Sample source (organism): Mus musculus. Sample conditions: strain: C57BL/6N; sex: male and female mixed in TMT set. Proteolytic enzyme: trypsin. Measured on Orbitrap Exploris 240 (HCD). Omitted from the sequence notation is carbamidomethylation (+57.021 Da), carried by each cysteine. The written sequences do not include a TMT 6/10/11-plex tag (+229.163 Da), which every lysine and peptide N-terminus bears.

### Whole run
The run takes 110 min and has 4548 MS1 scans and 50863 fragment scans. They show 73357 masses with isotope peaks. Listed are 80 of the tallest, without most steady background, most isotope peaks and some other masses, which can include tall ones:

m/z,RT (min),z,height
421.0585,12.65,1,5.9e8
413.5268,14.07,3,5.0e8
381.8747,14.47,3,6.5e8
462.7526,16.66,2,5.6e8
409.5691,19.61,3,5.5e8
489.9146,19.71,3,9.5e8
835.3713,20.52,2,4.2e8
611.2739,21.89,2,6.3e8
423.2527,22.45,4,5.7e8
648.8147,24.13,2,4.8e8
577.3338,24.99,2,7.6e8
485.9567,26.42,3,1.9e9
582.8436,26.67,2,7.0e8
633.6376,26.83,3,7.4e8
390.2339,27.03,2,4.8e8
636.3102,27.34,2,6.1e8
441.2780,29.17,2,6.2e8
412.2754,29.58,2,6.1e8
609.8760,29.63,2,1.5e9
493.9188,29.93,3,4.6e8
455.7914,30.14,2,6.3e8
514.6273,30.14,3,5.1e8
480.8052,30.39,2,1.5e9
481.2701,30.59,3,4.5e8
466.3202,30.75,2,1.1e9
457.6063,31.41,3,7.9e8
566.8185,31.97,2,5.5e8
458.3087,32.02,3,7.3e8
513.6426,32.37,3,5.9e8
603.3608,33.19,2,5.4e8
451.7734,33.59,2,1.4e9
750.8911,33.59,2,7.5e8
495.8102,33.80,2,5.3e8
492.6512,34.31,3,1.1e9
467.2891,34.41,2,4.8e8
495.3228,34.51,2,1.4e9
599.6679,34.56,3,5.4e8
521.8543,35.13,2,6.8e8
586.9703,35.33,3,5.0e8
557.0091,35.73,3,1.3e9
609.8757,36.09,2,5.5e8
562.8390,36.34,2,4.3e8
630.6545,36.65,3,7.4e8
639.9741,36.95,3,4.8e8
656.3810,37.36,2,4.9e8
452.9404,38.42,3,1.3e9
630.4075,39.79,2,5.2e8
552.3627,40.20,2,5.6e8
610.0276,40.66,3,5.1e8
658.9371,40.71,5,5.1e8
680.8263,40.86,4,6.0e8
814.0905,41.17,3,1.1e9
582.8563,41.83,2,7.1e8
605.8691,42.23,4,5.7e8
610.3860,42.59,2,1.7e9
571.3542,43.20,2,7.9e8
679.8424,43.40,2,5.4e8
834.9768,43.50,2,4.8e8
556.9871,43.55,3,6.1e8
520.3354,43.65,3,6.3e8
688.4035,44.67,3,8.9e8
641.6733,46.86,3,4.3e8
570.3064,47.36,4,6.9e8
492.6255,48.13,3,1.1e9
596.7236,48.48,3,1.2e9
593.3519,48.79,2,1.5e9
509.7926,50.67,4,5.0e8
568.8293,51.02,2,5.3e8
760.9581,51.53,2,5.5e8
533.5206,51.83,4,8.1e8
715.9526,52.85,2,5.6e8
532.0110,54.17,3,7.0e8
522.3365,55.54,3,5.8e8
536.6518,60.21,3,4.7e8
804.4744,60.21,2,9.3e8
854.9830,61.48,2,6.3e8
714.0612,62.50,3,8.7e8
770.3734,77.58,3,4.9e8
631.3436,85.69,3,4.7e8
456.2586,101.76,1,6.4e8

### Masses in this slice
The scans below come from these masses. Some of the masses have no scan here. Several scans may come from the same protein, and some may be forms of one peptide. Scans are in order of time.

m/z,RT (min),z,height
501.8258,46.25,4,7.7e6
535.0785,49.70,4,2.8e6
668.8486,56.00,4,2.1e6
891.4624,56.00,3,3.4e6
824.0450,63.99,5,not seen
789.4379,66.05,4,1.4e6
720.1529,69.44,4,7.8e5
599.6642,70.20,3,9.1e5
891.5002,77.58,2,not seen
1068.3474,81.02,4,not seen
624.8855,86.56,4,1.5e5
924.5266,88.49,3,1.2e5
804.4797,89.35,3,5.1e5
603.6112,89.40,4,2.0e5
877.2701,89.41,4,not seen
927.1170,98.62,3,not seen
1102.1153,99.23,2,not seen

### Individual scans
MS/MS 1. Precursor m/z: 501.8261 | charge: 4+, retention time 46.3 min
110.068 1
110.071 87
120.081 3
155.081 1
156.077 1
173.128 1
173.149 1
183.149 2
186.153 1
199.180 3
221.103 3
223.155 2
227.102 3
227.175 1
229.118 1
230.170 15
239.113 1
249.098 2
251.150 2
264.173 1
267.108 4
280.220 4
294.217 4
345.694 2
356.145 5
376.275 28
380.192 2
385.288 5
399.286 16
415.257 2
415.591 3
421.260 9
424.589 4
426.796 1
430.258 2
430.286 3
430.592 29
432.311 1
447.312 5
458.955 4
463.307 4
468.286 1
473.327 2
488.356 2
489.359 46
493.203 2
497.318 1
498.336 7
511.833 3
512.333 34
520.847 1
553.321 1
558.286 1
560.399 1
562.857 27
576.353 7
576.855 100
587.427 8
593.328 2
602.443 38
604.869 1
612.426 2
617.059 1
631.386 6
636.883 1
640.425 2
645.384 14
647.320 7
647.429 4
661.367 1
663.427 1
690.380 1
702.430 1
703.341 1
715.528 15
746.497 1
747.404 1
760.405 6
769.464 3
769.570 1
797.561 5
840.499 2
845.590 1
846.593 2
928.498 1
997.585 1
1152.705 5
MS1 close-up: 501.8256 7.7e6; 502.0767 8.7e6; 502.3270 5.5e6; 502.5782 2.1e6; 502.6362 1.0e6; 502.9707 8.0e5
Annotated peaks: 110.071 imm. H; 199.180 int. LI-CO; 223.155 int. HL-CO; 227.102 int. PE; 227.175 int. LI; 230.170 intact tag; 239.113 int. EH-CO; 249.098 int. EH-H2O; 251.150 int. HL; 267.108 int. EH; 294.217 b1++; 356.145 int. PEE; 376.275 y1; 380.192 int. EHL; 399.286 b3++; 426.796 y5++; 430.592 b7+++; 468.286 b8+++; 489.359 y2; 493.203 int. PEEH; 497.318 precursor-H2O++++; 512.333 b5++; 576.855 b6++; 587.427 b1; 602.443 y3; 645.384 b7++; 703.341 int. PIPEEH; 715.528 y4; 769.570 a3; 797.561 b3; 1152.705 b6
Top candidate: KPIPEEHLILK
P(correct): 99%
From: Protein transport protein Sec31A (Sec31a, Q3UPL0)

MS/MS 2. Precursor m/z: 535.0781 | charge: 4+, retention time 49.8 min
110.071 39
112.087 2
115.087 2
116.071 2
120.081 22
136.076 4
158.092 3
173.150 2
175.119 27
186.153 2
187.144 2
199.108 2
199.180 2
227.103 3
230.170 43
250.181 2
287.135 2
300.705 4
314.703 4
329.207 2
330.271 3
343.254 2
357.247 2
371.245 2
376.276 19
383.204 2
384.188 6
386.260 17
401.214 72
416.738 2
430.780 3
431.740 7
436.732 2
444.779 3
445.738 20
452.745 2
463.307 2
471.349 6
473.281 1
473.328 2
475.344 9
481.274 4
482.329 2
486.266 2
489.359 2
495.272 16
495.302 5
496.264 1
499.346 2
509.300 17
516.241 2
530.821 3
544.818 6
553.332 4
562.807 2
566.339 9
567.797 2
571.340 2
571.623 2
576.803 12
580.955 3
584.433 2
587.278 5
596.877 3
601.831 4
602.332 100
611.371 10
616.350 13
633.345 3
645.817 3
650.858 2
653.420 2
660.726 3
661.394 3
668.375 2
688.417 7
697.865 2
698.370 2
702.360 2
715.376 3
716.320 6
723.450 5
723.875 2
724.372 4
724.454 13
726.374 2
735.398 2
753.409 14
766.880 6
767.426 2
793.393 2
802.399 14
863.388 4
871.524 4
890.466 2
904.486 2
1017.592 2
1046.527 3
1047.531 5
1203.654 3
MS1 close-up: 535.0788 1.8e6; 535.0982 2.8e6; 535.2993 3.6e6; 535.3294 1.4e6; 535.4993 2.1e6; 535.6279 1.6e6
Annotated peaks: 112.087 imm. R-NH3; 120.081 imm. F; 230.170 intact tag; 376.276 y1; 416.738 b5++; 463.307 y2; 473.281 b6++; 530.821 precursor-NH3++++; 596.877 y6++; 653.420 y7++; 668.375 b4-NH3; 688.417 y4
Top candidate: RAPMFIFKPQSK
P(correct): 90%
From: Myotilin (Myot, Q9JIF9)
Further peaks fit a co-eluting peptide: LRELFEADPER/3 at m/z 535.29, with 175.119 y1; 401.214 y3; 516.241 y4; 587.278 y5; 716.320 y6; 863.388 y7; 1017.592 b6; 1203.654 b8

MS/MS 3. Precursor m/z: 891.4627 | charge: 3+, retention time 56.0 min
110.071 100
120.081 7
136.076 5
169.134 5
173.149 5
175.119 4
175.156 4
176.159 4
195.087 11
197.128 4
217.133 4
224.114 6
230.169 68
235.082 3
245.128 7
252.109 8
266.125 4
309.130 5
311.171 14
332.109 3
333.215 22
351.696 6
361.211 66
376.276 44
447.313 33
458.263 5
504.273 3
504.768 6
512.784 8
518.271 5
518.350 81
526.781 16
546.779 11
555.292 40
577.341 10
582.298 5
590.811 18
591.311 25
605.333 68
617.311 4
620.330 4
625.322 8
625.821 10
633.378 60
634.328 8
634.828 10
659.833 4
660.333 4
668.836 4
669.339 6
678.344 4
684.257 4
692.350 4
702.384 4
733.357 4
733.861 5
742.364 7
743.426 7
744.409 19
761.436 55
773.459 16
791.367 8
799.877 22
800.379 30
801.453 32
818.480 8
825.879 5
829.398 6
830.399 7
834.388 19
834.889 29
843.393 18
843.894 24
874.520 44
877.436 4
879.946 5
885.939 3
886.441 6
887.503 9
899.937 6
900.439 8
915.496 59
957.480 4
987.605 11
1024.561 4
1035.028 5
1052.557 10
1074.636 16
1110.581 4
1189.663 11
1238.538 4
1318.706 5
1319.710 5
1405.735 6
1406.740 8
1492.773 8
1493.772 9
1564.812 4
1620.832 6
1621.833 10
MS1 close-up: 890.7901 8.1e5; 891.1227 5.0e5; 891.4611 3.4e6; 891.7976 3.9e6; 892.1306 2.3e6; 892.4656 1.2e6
Annotated peaks: 110.071 imm. H; 120.081 imm. F; 169.134 int. PV-CO; 195.087 int. HG; 197.128 int. PV; 217.133 int. PF-CO; 224.114 int. NH-CO; 230.169 intact tag; 245.128 int. PF; 252.109 int. NH; 266.125 int. HGA; 309.130 int. NHG; 311.171 int. PVN; 332.109 int. SED; 333.215 a1; 361.211 b1; 376.276 y1; 447.313 y2; 458.263 b2; 518.271 b7-NH3++; 518.350 y3; 526.781 b7++; 546.779 b8-NH3++; 555.292 b8++; 577.341 a3; 582.298 b9-NH3++; 590.811 b9++; 591.311 b9++ isotope; 605.333 b3; 625.322 b10-H2O++; 625.821 b10-H2O++ isotope; 633.378 y4; 634.328 b10++; 634.828 b10++ isotope; 668.836 b11-H2O++; 669.339 b11-H2O++ isotope; 692.350 int. PFPVNH; 702.384 b4; 733.357 b12-H2O++; 733.861 b12-H2O++ isotope; 742.364 b12++; 743.426 y5-H2O; 744.409 y5-NH3; 761.436 y5; 773.459 a5; 791.367 b13-NH3++; 799.877 b13++; 800.379 b13++ isotope; 801.453 b5; 834.388 b14-H2O++; 834.889 b14-H2O++ isotope; 843.393 b14++; 843.894 b14++ isotope; 874.520 y6; 887.503 a6; 899.937 b15++; 900.439 b15++ isotope; 915.496 b6; 987.605 y7; 1024.561 a7; 1052.557 b7; 1074.636 y8; 1189.663 y9; 1318.706 y10; 1319.710 y10 isotope; 1405.735 y11; 1406.740 y11 isotope; 1492.773 y12; 1493.772 y12 isotope; 1620.832 y14; 1621.833 y14 isotope
Top candidate: MPFPVNHGASSEDSLLQDAAK
P(correct): 99%
From: Ubiquitin carboxyl-terminal hydrolase isozyme L1 (Uchl1, Q9R0P9)

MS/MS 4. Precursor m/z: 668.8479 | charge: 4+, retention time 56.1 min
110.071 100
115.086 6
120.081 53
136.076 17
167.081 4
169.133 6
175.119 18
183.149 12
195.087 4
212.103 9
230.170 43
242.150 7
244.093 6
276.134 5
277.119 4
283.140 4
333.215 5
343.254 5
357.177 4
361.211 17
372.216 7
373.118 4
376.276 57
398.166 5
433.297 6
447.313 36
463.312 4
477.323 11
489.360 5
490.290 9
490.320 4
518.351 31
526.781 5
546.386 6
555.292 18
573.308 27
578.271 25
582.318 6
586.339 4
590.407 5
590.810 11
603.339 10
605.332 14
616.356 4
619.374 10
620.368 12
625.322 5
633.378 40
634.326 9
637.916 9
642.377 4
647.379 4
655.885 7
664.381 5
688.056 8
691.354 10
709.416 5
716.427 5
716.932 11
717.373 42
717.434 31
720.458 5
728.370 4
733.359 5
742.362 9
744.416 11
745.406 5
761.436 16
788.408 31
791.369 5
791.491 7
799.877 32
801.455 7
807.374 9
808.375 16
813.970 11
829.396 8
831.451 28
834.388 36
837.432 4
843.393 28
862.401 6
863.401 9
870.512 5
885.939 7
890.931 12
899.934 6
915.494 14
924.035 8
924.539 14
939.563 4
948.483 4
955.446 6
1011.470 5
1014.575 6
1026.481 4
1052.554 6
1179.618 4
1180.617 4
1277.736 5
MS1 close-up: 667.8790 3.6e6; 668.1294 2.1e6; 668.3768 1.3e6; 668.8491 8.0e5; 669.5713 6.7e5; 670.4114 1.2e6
The same neutral mass as scan 3, in a different charge state and at about the same time. The peaks in common include that scan's b13++, b14++, b15++, y1, y2, y3, y4 and y5.
Annotated peaks: 110.071 imm. H; 120.081 imm. F; 195.087 int. HG; 230.170 intact tag; 242.150 int. LQ; 244.093 int. QD; 333.215 a1; 357.177 int. LQD; 361.211 b1; 372.216 y5-H2O++; 376.276 y1; 447.313 y2; 518.351 y3; 526.781 b7++; 555.292 b8++; 590.810 b9++; 605.332 b3; 616.356 y4-NH3; 625.322 b10-H2O++; 633.378 y4; 634.326 b10++; 733.359 b12-H2O++; 742.362 b12++; 744.416 y5-NH3; 761.436 y5; 791.369 b13-NH3++; 799.877 b13++; 801.455 b5; 834.388 b14-H2O++; 843.393 b14++; 890.931 b15-H2O++; 899.934 b15++; 915.494 b6; 1052.554 b7; 1180.617 b9
Top candidate: MPFPVNHGASSEDSLLQDAAK
P(correct): 99%
From: Ubiquitin carboxyl-terminal hydrolase isozyme L1 (Uchl1, Q9R0P9)

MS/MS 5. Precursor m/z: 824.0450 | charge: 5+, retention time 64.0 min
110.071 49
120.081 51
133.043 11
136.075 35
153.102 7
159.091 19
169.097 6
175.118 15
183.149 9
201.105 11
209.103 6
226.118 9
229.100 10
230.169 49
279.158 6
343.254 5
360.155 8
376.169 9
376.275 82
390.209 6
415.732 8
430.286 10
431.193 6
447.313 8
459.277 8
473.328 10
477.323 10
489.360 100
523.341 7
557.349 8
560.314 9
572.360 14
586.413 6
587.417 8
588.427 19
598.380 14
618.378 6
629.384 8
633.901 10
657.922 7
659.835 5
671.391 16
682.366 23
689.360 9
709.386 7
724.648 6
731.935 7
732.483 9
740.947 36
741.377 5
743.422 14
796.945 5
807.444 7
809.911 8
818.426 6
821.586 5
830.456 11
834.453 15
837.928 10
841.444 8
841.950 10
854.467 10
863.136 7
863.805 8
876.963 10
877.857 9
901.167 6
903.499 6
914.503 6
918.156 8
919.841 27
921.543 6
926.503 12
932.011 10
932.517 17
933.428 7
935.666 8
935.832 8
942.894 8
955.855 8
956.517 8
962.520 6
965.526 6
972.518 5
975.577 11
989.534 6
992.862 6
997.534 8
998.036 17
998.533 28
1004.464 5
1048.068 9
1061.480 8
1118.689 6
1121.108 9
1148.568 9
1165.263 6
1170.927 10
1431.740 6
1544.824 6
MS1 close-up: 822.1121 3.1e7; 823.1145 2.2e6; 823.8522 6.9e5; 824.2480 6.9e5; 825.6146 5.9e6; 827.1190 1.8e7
Annotated peaks: 110.071 imm. H; 120.081 imm. F; 133.043 imm. C(cam); 230.169 intact tag; 376.275 y1; 459.277 b2; 489.360 y2; 572.360 b3; 588.427 y3; 629.384 b4; 732.483 y5; 743.422 b5; 830.456 b6; 841.444 b14++; 841.950 b14++ isotope; 876.963 b15++; 926.503 b16++; 998.533 b24+++; 1148.568 b9; 1431.740 b12; 1544.824 b13
Top candidate: QTIGNSCGTIGLIHAVANNQDKLEFEDGSVLK
P(correct): 99%
From: Ubiquitin carboxyl-terminal hydrolase isozyme L1 (Uchl1, Q9R0P9)

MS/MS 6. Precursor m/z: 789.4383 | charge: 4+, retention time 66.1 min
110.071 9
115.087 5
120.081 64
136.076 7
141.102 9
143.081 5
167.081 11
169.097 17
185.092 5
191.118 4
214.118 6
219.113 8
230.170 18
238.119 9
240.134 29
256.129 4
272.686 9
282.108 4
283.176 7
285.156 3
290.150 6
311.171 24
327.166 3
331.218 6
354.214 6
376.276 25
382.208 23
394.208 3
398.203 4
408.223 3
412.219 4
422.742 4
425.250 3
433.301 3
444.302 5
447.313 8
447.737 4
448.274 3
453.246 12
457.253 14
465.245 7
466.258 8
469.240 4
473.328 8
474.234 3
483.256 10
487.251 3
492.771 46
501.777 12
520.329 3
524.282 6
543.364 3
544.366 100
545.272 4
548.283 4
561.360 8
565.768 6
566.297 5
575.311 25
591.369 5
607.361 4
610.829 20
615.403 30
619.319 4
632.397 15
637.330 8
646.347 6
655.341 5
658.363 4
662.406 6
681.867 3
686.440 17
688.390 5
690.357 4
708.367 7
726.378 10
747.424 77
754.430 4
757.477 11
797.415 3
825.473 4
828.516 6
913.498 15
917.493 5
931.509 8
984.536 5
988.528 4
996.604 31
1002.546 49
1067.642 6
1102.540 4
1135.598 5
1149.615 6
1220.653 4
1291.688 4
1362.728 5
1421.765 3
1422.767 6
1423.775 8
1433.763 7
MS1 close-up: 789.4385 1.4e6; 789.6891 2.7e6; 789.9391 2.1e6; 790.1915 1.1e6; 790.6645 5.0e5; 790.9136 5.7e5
Annotated peaks: 115.087 int. AA-CO; 120.081 imm. F; 141.102 int. AP-CO; 143.081 int. AA; 167.081 int. PS-H2O; 169.097 int. AP; 185.092 int. PS; 191.118 int. AF-CO; 214.118 int. AAA; 219.113 int. AF; 230.170 intact tag; 238.119 int. PSA-H2O; 240.134 int. AAP; 256.129 int. PSA; 272.686 y3++; 285.156 int. AAAA; 290.150 int. AFA; 311.171 int. AAAP; 376.276 y1; 382.208 int. PAAAA; 447.313 y2; 448.274 b2; 453.246 int. PAAAAA; 474.234 int. PSAFA; 483.256 int. PAAAAT; 544.366 y3; 545.272 int. PSAFAA; 561.360 b3; 615.403 y4; 632.397 b4; 686.440 y5; 747.424 b5; 757.477 y6; 828.516 y7; 913.498 b7-H2O; 931.509 b7; 984.536 b8-H2O; 996.604 y9; 1002.546 b8; 1067.642 y10; 1149.615 b9; 1220.653 b10; 1291.688 b11; 1362.728 b12; 1433.763 b13
Top candidate: AFLADPSAFAAAAPAAAATTAAPAAAAAPAK
P(correct): 99%
From: Large ribosomal subunit protein uL10 (Rplp0, P14869)

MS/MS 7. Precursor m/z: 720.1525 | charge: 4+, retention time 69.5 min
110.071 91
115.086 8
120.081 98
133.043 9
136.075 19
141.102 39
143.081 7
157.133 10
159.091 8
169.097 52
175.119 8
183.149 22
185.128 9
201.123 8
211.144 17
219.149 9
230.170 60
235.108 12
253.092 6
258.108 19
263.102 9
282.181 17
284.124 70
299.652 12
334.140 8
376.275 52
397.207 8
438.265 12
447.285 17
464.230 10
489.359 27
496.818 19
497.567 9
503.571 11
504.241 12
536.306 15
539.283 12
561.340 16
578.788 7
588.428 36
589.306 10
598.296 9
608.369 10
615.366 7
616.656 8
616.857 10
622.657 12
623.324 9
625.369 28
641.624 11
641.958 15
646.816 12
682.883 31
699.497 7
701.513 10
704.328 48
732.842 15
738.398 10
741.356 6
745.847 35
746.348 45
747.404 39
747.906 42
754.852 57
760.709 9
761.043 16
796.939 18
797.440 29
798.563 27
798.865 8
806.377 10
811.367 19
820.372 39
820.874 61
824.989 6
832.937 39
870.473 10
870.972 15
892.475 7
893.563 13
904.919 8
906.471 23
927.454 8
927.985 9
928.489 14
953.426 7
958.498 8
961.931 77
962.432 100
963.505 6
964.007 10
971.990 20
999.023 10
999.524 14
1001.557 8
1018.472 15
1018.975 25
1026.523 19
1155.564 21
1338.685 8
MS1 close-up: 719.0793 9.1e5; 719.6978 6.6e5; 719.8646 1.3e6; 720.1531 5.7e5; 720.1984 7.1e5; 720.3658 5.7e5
Annotated peaks: 110.071 imm. H; 120.081 imm. F; 159.091 imm. W; 230.170 intact tag; 376.275 y1; 489.359 y2; 588.428 y3; 615.366 b4; 701.513 y4; 798.563 y5; 832.937 b10++; 906.471 b11++; 971.990 b12++
Top candidate: GSLQFEDKWDFMHPIVLK
P(correct): 99%
From: Cullin-5 (Cul5, Q9D5V5)

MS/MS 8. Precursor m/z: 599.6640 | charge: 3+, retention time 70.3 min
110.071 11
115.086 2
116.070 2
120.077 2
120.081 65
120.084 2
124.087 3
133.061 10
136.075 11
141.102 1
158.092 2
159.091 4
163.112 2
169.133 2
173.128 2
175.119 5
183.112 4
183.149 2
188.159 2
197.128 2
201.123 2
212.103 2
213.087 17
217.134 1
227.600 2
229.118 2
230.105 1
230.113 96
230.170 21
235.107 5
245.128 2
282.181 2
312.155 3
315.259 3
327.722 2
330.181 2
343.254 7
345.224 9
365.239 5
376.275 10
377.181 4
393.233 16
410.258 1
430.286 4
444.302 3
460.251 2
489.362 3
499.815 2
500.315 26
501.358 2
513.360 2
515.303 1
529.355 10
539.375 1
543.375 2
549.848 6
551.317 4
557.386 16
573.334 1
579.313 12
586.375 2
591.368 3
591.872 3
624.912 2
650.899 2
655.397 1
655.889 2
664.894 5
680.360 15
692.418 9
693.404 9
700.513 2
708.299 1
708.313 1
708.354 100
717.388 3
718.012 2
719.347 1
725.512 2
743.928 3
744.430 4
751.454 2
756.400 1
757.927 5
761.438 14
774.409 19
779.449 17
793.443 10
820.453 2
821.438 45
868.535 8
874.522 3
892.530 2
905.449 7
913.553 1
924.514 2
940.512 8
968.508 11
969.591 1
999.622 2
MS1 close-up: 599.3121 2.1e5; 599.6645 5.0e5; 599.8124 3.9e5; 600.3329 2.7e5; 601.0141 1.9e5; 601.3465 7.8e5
Annotated peaks: 136.075 imm. Y; 158.092 y1-NH3; 175.119 y1; 230.170 intact tag; 315.259 a1; 343.254 b1; 345.224 y3; 430.286 b2; 460.251 y4; 501.358 a3; 529.355 b3; 573.334 y5; 692.418 b4; 717.388 y7; 751.454 a5; 756.400 y8-H2O; 761.438 b5-H2O; 774.409 y8; 779.449 b5; 874.522 b6-H2O; 892.530 b6; 905.449 y9
Top candidate: ISVYSIMGGSIDGLR
P(correct): 99%
From: Protein transport protein Sec31A (Sec31a, Q3UPL0)

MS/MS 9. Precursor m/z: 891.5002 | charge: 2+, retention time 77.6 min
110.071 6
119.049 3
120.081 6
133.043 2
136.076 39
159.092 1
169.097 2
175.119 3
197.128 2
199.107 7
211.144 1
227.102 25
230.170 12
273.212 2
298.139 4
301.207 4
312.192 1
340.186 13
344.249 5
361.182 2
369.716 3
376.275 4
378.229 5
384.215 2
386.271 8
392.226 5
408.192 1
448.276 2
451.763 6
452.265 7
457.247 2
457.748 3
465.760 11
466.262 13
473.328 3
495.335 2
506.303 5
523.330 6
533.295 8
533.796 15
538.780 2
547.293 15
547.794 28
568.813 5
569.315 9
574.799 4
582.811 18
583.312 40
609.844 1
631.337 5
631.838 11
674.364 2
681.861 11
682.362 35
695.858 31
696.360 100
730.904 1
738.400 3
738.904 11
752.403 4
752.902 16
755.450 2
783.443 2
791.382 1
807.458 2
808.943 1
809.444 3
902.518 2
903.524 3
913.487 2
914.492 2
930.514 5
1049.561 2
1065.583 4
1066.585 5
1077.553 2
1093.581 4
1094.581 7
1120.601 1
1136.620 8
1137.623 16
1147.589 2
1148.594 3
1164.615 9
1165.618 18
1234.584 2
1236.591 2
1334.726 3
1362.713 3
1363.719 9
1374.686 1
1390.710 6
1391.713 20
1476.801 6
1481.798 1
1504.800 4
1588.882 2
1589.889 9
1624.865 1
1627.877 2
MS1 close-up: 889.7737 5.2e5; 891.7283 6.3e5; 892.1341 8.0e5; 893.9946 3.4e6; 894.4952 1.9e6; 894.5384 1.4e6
Annotated peaks: 120.081 imm. F; 136.076 imm. Y; 159.092 imm. W; 175.119 y1; 230.170 intact tag; 273.212 a1; 301.207 b1; 448.276 b2; 807.458 b5; 1334.726 y10; 1481.798 y11
Top candidate: AFPVYLWQPYLR
P(correct): 90%
From: Protein Niban 1 (Niban1, Q3UW53)

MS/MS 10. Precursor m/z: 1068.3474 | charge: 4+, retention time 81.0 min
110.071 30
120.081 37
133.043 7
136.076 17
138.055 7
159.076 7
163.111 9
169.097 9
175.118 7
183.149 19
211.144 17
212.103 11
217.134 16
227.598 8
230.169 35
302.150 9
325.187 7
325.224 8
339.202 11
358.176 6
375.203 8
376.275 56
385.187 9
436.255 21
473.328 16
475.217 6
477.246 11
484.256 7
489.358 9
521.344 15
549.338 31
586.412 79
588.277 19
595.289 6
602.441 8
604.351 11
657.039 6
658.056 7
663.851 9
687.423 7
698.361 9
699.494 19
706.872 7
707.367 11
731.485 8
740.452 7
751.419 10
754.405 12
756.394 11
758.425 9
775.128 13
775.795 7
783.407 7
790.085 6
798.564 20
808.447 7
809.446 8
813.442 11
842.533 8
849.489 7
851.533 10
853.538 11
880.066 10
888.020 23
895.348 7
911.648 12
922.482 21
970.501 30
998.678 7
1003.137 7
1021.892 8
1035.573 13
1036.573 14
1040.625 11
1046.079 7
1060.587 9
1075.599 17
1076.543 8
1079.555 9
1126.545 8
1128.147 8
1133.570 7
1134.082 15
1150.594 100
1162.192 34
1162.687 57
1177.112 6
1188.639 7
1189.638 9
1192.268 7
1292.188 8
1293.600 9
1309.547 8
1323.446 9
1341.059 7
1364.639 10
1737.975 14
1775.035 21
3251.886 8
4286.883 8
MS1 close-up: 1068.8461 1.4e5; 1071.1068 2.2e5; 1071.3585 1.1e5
Annotated peaks: 110.071 imm. H; 120.081 imm. F; 230.169 intact tag; 302.150 int. PFG; 339.202 int. QPL; 376.275 y1; 436.255 int. QPLP; 489.358 y2; 549.338 int. PPLQI; 586.412 y3; 588.277 int. PFGTGQ; 604.351 b4; 699.494 y4; 751.419 b5; 775.128 y19+++; 798.564 y5; 808.447 b6; 888.020 y14++; 911.648 y6; 922.482 b7; 998.678 y7; 1035.573 b8; 1036.573 b8 isotope; 1133.570 b9-NH3; 1150.594 b9; 1162.192 y19++; 1162.687 y19++ isotope; 1775.035 y14
Top candidate: LSSSFGNLDPFGTGQPLPPLQIPQQSAQHSIVLPLK
P(correct): 90%
From: Protein transport protein Sec31A (Sec31a, Q3UPL0)

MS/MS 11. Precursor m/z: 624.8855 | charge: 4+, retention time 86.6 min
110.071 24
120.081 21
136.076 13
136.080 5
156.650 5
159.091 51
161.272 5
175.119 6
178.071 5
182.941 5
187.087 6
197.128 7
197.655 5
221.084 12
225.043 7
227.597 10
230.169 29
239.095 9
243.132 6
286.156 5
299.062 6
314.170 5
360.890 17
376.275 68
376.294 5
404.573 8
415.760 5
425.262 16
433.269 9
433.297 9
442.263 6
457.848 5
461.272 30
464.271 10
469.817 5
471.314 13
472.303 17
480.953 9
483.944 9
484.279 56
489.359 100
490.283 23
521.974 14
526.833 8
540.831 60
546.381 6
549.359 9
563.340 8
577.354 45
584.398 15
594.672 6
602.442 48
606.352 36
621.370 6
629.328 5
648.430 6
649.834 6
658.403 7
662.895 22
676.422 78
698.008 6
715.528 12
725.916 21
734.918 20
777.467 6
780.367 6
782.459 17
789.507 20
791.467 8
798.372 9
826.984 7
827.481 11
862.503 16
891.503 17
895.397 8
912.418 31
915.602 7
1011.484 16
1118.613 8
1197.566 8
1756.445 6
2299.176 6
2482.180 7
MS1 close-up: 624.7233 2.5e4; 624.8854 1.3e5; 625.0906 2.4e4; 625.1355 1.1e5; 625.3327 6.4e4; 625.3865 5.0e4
Annotated peaks: 110.071 imm. H; 230.169 intact tag; 243.132 int. EI; 314.170 int. LAE; 360.890 b6+++; 376.275 y1; 404.573 b7+++; 415.760 b4++; 442.263 b8+++; 461.272 b9+++; 472.303 b5++; 489.359 y2; 490.283 b10+++; 540.831 b6++; 549.359 y8-H2O++; 594.672 b13+++; 602.442 y3; 606.352 b7++; 662.895 b8++; 715.528 y4; 725.916 b10-H2O++; 734.918 b10++; 777.467 y12++; 782.459 b11-H2O++; 791.467 b11++; 826.984 b12++; 827.481 b12++ isotope; 891.503 b13++; 915.602 y6
Top candidate: KDGALHMIGSLAEILLK
P(correct): 99%
From: Importin-7 (Ipo7, Q9EPL8)
Further peaks fit a co-eluting peptide: SFLVWVNEEDHLR/3 at m/z 625.00, with 175.119 y1; 425.262 y3; 464.271 b2; 577.354 b3; 676.422 b4; 798.372 y6; 862.503 b5; 912.418 y7; 1011.484 y8; 1197.566 y9

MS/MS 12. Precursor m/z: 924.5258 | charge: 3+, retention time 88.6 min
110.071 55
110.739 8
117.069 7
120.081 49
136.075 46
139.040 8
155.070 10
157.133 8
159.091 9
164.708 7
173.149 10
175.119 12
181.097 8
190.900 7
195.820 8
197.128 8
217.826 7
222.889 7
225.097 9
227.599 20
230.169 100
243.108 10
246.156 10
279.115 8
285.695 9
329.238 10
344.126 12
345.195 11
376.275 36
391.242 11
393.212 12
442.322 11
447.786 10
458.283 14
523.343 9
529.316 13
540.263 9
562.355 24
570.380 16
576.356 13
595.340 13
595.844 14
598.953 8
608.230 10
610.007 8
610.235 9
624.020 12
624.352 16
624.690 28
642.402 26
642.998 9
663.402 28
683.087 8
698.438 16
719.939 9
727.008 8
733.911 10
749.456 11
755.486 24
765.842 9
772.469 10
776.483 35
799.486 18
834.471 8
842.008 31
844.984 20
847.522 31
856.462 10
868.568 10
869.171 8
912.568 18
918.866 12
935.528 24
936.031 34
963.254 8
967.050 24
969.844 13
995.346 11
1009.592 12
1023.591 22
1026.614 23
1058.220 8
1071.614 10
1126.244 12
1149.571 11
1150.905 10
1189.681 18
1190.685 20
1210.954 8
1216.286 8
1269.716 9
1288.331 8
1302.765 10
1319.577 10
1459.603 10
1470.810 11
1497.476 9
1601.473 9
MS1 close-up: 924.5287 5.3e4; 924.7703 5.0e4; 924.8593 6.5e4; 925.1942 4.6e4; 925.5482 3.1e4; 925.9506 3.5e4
Annotated peaks: 110.071 imm. H; 136.075 imm. Y; 159.091 imm. W; 230.169 intact tag; 329.238 b1; 376.275 y1; 442.322 b2; 562.355 y2; 570.380 b3; 663.402 y3; 698.438 b4; 776.483 y4; 799.486 b5; 847.522 y5; 912.568 b6; 1009.592 b7-NH3; 1026.614 b7; 1071.614 y7; 1189.681 b8; 1190.685 b8 isotope; 1302.765 b9
Top candidate: VLQQTLNYINQGVSHALTWK
P(correct): 99%
From: Importin-7 (Ipo7, Q9EPL8)

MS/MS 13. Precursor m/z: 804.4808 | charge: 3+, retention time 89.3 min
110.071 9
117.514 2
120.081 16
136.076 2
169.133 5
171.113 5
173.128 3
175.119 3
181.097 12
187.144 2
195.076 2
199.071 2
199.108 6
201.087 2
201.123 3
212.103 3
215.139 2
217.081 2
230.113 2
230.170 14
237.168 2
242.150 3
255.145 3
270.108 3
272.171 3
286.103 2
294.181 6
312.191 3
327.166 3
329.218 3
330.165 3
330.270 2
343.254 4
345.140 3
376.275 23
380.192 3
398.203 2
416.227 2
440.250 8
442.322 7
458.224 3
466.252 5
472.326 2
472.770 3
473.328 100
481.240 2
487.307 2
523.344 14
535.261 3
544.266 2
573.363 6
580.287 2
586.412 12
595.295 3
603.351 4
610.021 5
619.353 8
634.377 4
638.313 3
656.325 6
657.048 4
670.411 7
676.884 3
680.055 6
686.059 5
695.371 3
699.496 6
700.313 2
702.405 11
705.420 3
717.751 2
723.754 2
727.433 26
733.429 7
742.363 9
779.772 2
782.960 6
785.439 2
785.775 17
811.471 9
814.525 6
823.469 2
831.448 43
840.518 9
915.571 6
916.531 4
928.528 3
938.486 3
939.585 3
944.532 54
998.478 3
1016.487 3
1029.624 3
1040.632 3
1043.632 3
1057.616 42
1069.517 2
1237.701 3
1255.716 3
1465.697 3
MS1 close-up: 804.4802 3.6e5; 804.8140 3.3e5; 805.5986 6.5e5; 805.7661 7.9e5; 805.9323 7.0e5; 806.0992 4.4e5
Annotated peaks: 171.113 int. PT-CO; 181.097 int. PT-H2O; 187.144 int. TL-CO; 199.071 int. TD-H2O; 199.108 int. PT; 212.103 int. QT-H2O; 215.139 int. TL; 217.081 int. TD; 230.113 int. QT; 230.170 intact tag; 237.168 y2++; 242.150 int. LQ; 294.181 int. LPT-H2O; 312.191 int. LPT; 330.165 int. TDL; 343.254 b1; 345.140 int. QTD; 376.275 y1; 440.250 int. PTLQ; 442.322 b2; 458.224 int. LQTD; 473.328 y2; 573.363 b3; 586.412 y3; 656.325 int. PTLQTD; 699.496 y4; 702.405 b4; 814.525 y5; 831.448 b5; 915.571 y6; 916.531 a6; 944.532 b6; 1029.624 a7; 1043.632 y7; 1057.616 b7; 1237.701 b9-H2O; 1255.716 b9
Top candidate: LVMEELLPTLQTDLLPK
P(correct): 99%
From: Protein Niban 1 (Niban1, Q3UW53)
Further peaks fit a co-eluting peptide: FLQDKDFLVGPHISLADLVAITELMHPVGGGCPVFEGHPR/6 at m/z 805.43, with 175.119 y1; 272.171 y2; 466.252 y4; 595.295 y5; 742.363 y6; 938.486 y8; 1465.697 y14

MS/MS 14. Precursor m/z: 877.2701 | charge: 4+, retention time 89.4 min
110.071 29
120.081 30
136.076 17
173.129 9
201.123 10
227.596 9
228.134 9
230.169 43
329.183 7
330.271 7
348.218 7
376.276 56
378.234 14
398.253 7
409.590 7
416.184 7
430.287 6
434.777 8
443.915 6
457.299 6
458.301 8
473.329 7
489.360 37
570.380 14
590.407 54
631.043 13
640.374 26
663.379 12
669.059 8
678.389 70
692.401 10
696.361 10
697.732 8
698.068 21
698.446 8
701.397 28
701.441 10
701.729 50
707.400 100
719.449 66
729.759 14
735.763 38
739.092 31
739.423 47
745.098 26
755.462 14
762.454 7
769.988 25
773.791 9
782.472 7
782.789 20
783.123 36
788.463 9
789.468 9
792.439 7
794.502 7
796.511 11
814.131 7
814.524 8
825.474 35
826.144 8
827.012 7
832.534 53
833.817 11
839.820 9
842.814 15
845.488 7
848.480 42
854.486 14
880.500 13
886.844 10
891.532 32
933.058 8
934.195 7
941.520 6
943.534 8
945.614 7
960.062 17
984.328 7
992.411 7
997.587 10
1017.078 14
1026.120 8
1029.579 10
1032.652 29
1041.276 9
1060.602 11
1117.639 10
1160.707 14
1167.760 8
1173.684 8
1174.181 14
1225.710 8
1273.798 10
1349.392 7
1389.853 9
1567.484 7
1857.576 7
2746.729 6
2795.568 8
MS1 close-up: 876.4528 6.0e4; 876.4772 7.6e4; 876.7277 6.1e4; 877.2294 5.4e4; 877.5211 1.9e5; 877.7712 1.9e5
Annotated peaks: 110.071 imm. H; 173.129 int. SI-CO; 201.123 int. SI; 230.169 intact tag; 329.183 int. LQS; 376.276 y1; 457.299 b2; 489.360 y2; 570.380 b3; 590.407 y3; 640.374 b13+++; 678.389 b14+++; 698.446 b4; 701.441 y4-H2O; 707.400 b15+++; 719.449 y4; 745.098 b16+++; 755.462 b5; 769.988 b10++; 782.789 b17+++; 783.123 b17+++ isotope; 814.524 y5-H2O; 825.474 b18+++; 827.012 b11++; 832.534 y5; 854.486 b19+++; 891.532 b12++; 945.614 y6; 960.062 b13++; 997.587 b7; 1017.078 b14++; 1032.652 y7; 1060.602 b15++; 1160.707 y8; 1173.684 b17++; 1174.181 b17++ isotope; 1273.798 y9
Top candidate: QVIQGLEALKNEHNSILQSLLETLK
P(correct): 99%
From: Kinesin light chain 1 (Klc1, O88447)

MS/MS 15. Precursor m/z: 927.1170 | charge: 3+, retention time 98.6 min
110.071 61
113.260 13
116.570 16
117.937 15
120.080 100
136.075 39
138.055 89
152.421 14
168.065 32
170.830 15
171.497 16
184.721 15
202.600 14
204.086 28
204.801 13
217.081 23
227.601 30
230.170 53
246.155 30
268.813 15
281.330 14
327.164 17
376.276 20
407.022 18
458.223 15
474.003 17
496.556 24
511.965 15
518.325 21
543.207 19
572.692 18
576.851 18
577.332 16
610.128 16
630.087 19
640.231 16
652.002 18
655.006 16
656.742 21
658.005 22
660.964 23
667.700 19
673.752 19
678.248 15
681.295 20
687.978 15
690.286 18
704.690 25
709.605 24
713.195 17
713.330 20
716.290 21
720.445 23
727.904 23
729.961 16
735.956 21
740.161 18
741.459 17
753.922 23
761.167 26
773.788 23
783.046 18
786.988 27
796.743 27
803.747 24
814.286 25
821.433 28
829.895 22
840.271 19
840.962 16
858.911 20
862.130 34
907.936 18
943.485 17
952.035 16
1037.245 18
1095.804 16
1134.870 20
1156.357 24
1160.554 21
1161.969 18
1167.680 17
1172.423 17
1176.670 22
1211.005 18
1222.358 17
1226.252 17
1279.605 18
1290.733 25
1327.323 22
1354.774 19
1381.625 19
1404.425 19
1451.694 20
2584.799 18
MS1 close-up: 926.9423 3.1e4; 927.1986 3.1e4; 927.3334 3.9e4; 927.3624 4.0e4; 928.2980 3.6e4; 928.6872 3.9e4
Annotated peaks: nothing assigned
Top candidate: unknown

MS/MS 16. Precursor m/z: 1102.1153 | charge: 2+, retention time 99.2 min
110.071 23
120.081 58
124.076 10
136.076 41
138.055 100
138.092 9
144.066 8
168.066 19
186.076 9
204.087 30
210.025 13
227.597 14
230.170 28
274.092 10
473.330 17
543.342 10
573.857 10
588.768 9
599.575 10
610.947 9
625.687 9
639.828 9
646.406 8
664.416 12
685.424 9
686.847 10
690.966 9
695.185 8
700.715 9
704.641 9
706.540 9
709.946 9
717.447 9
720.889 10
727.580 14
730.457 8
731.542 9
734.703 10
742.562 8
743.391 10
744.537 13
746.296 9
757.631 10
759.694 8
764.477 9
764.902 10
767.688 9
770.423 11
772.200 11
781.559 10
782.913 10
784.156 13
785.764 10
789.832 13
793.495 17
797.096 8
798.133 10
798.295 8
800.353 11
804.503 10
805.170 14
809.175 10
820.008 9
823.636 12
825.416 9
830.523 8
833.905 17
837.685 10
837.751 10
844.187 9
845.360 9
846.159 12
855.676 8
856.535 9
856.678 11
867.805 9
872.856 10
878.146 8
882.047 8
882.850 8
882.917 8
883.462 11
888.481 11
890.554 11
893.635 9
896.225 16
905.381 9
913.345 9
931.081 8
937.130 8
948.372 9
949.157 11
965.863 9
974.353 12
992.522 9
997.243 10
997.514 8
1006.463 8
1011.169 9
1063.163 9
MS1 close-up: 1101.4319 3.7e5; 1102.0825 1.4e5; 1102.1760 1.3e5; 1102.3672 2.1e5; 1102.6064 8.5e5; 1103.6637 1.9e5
Annotated peaks: nothing assigned
Top candidate: not identified

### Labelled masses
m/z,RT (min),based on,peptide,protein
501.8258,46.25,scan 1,KPIPEEHLILK,Sec31a
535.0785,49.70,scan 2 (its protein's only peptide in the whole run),RAPMFIFKPQSK,Myot (rests on one peptide)
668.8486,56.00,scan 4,MPFPVNHGASSEDSLLQDAAK,Uchl1
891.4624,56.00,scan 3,MPFPVNHGASSEDSLLQDAAK,Uchl1
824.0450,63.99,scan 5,QTIGNSCGTIGLIHAVANNQDKLEFEDGSVLK,Uchl1
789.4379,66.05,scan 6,AFLADPSAFAAAAPAAAATTAAPAAAAAPAK,Rplp0
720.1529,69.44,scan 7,GSLQFEDKWDFMHPIVLK,Cul5
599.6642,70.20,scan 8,ISVYSIMGGSIDGLR,Sec31a
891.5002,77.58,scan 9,AFPVYLWQPYLR,Niban1
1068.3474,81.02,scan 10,LSSSFGNLDPFGTGQPLPPLQIPQQSAQHSIVLPLK,Sec31a
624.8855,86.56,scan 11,KDGALHMIGSLAEILLK,Ipo7
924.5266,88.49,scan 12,VLQQTLNYINQGVSHALTWK,Ipo7
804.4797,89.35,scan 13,LVMEELLPTLQTDLLPK,Niban1
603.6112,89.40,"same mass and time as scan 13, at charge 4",LVMEELLPTLQTDLLPK,Niban1
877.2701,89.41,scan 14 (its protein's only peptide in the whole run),QVIQGLEALKNEHNSILQSLLETLK,Klc1 (rests on one peptide)
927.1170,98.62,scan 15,not assigned,-
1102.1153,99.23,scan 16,not assigned,-

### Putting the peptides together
- Scans 1, 8 and 10: 3 peptides of Protein transport protein Sec31A (Sec31a, Q3UPL0). These scans cover residues 328-342, 349-384 and 1120-1130 of its 1230 residues.
- Scans 3, 4 and 5: 2 peptides of Ubiquitin carboxyl-terminal hydrolase isozyme L1 (Uchl1, Q9R0P9). These scans cover residues 84-115 and 179-199 of its 223 residues.
- Scans 9 and 13: 2 peptides of Protein Niban 1 (Niban1, Q3UW53). These scans cover residues 160-171 and 243-259 of its 926 residues.
- Scans 11 and 12: 2 peptides of Importin-7 (Ipo7, Q9EPL8). These scans cover residues 321-340 and 429-445 of its 1038 residues.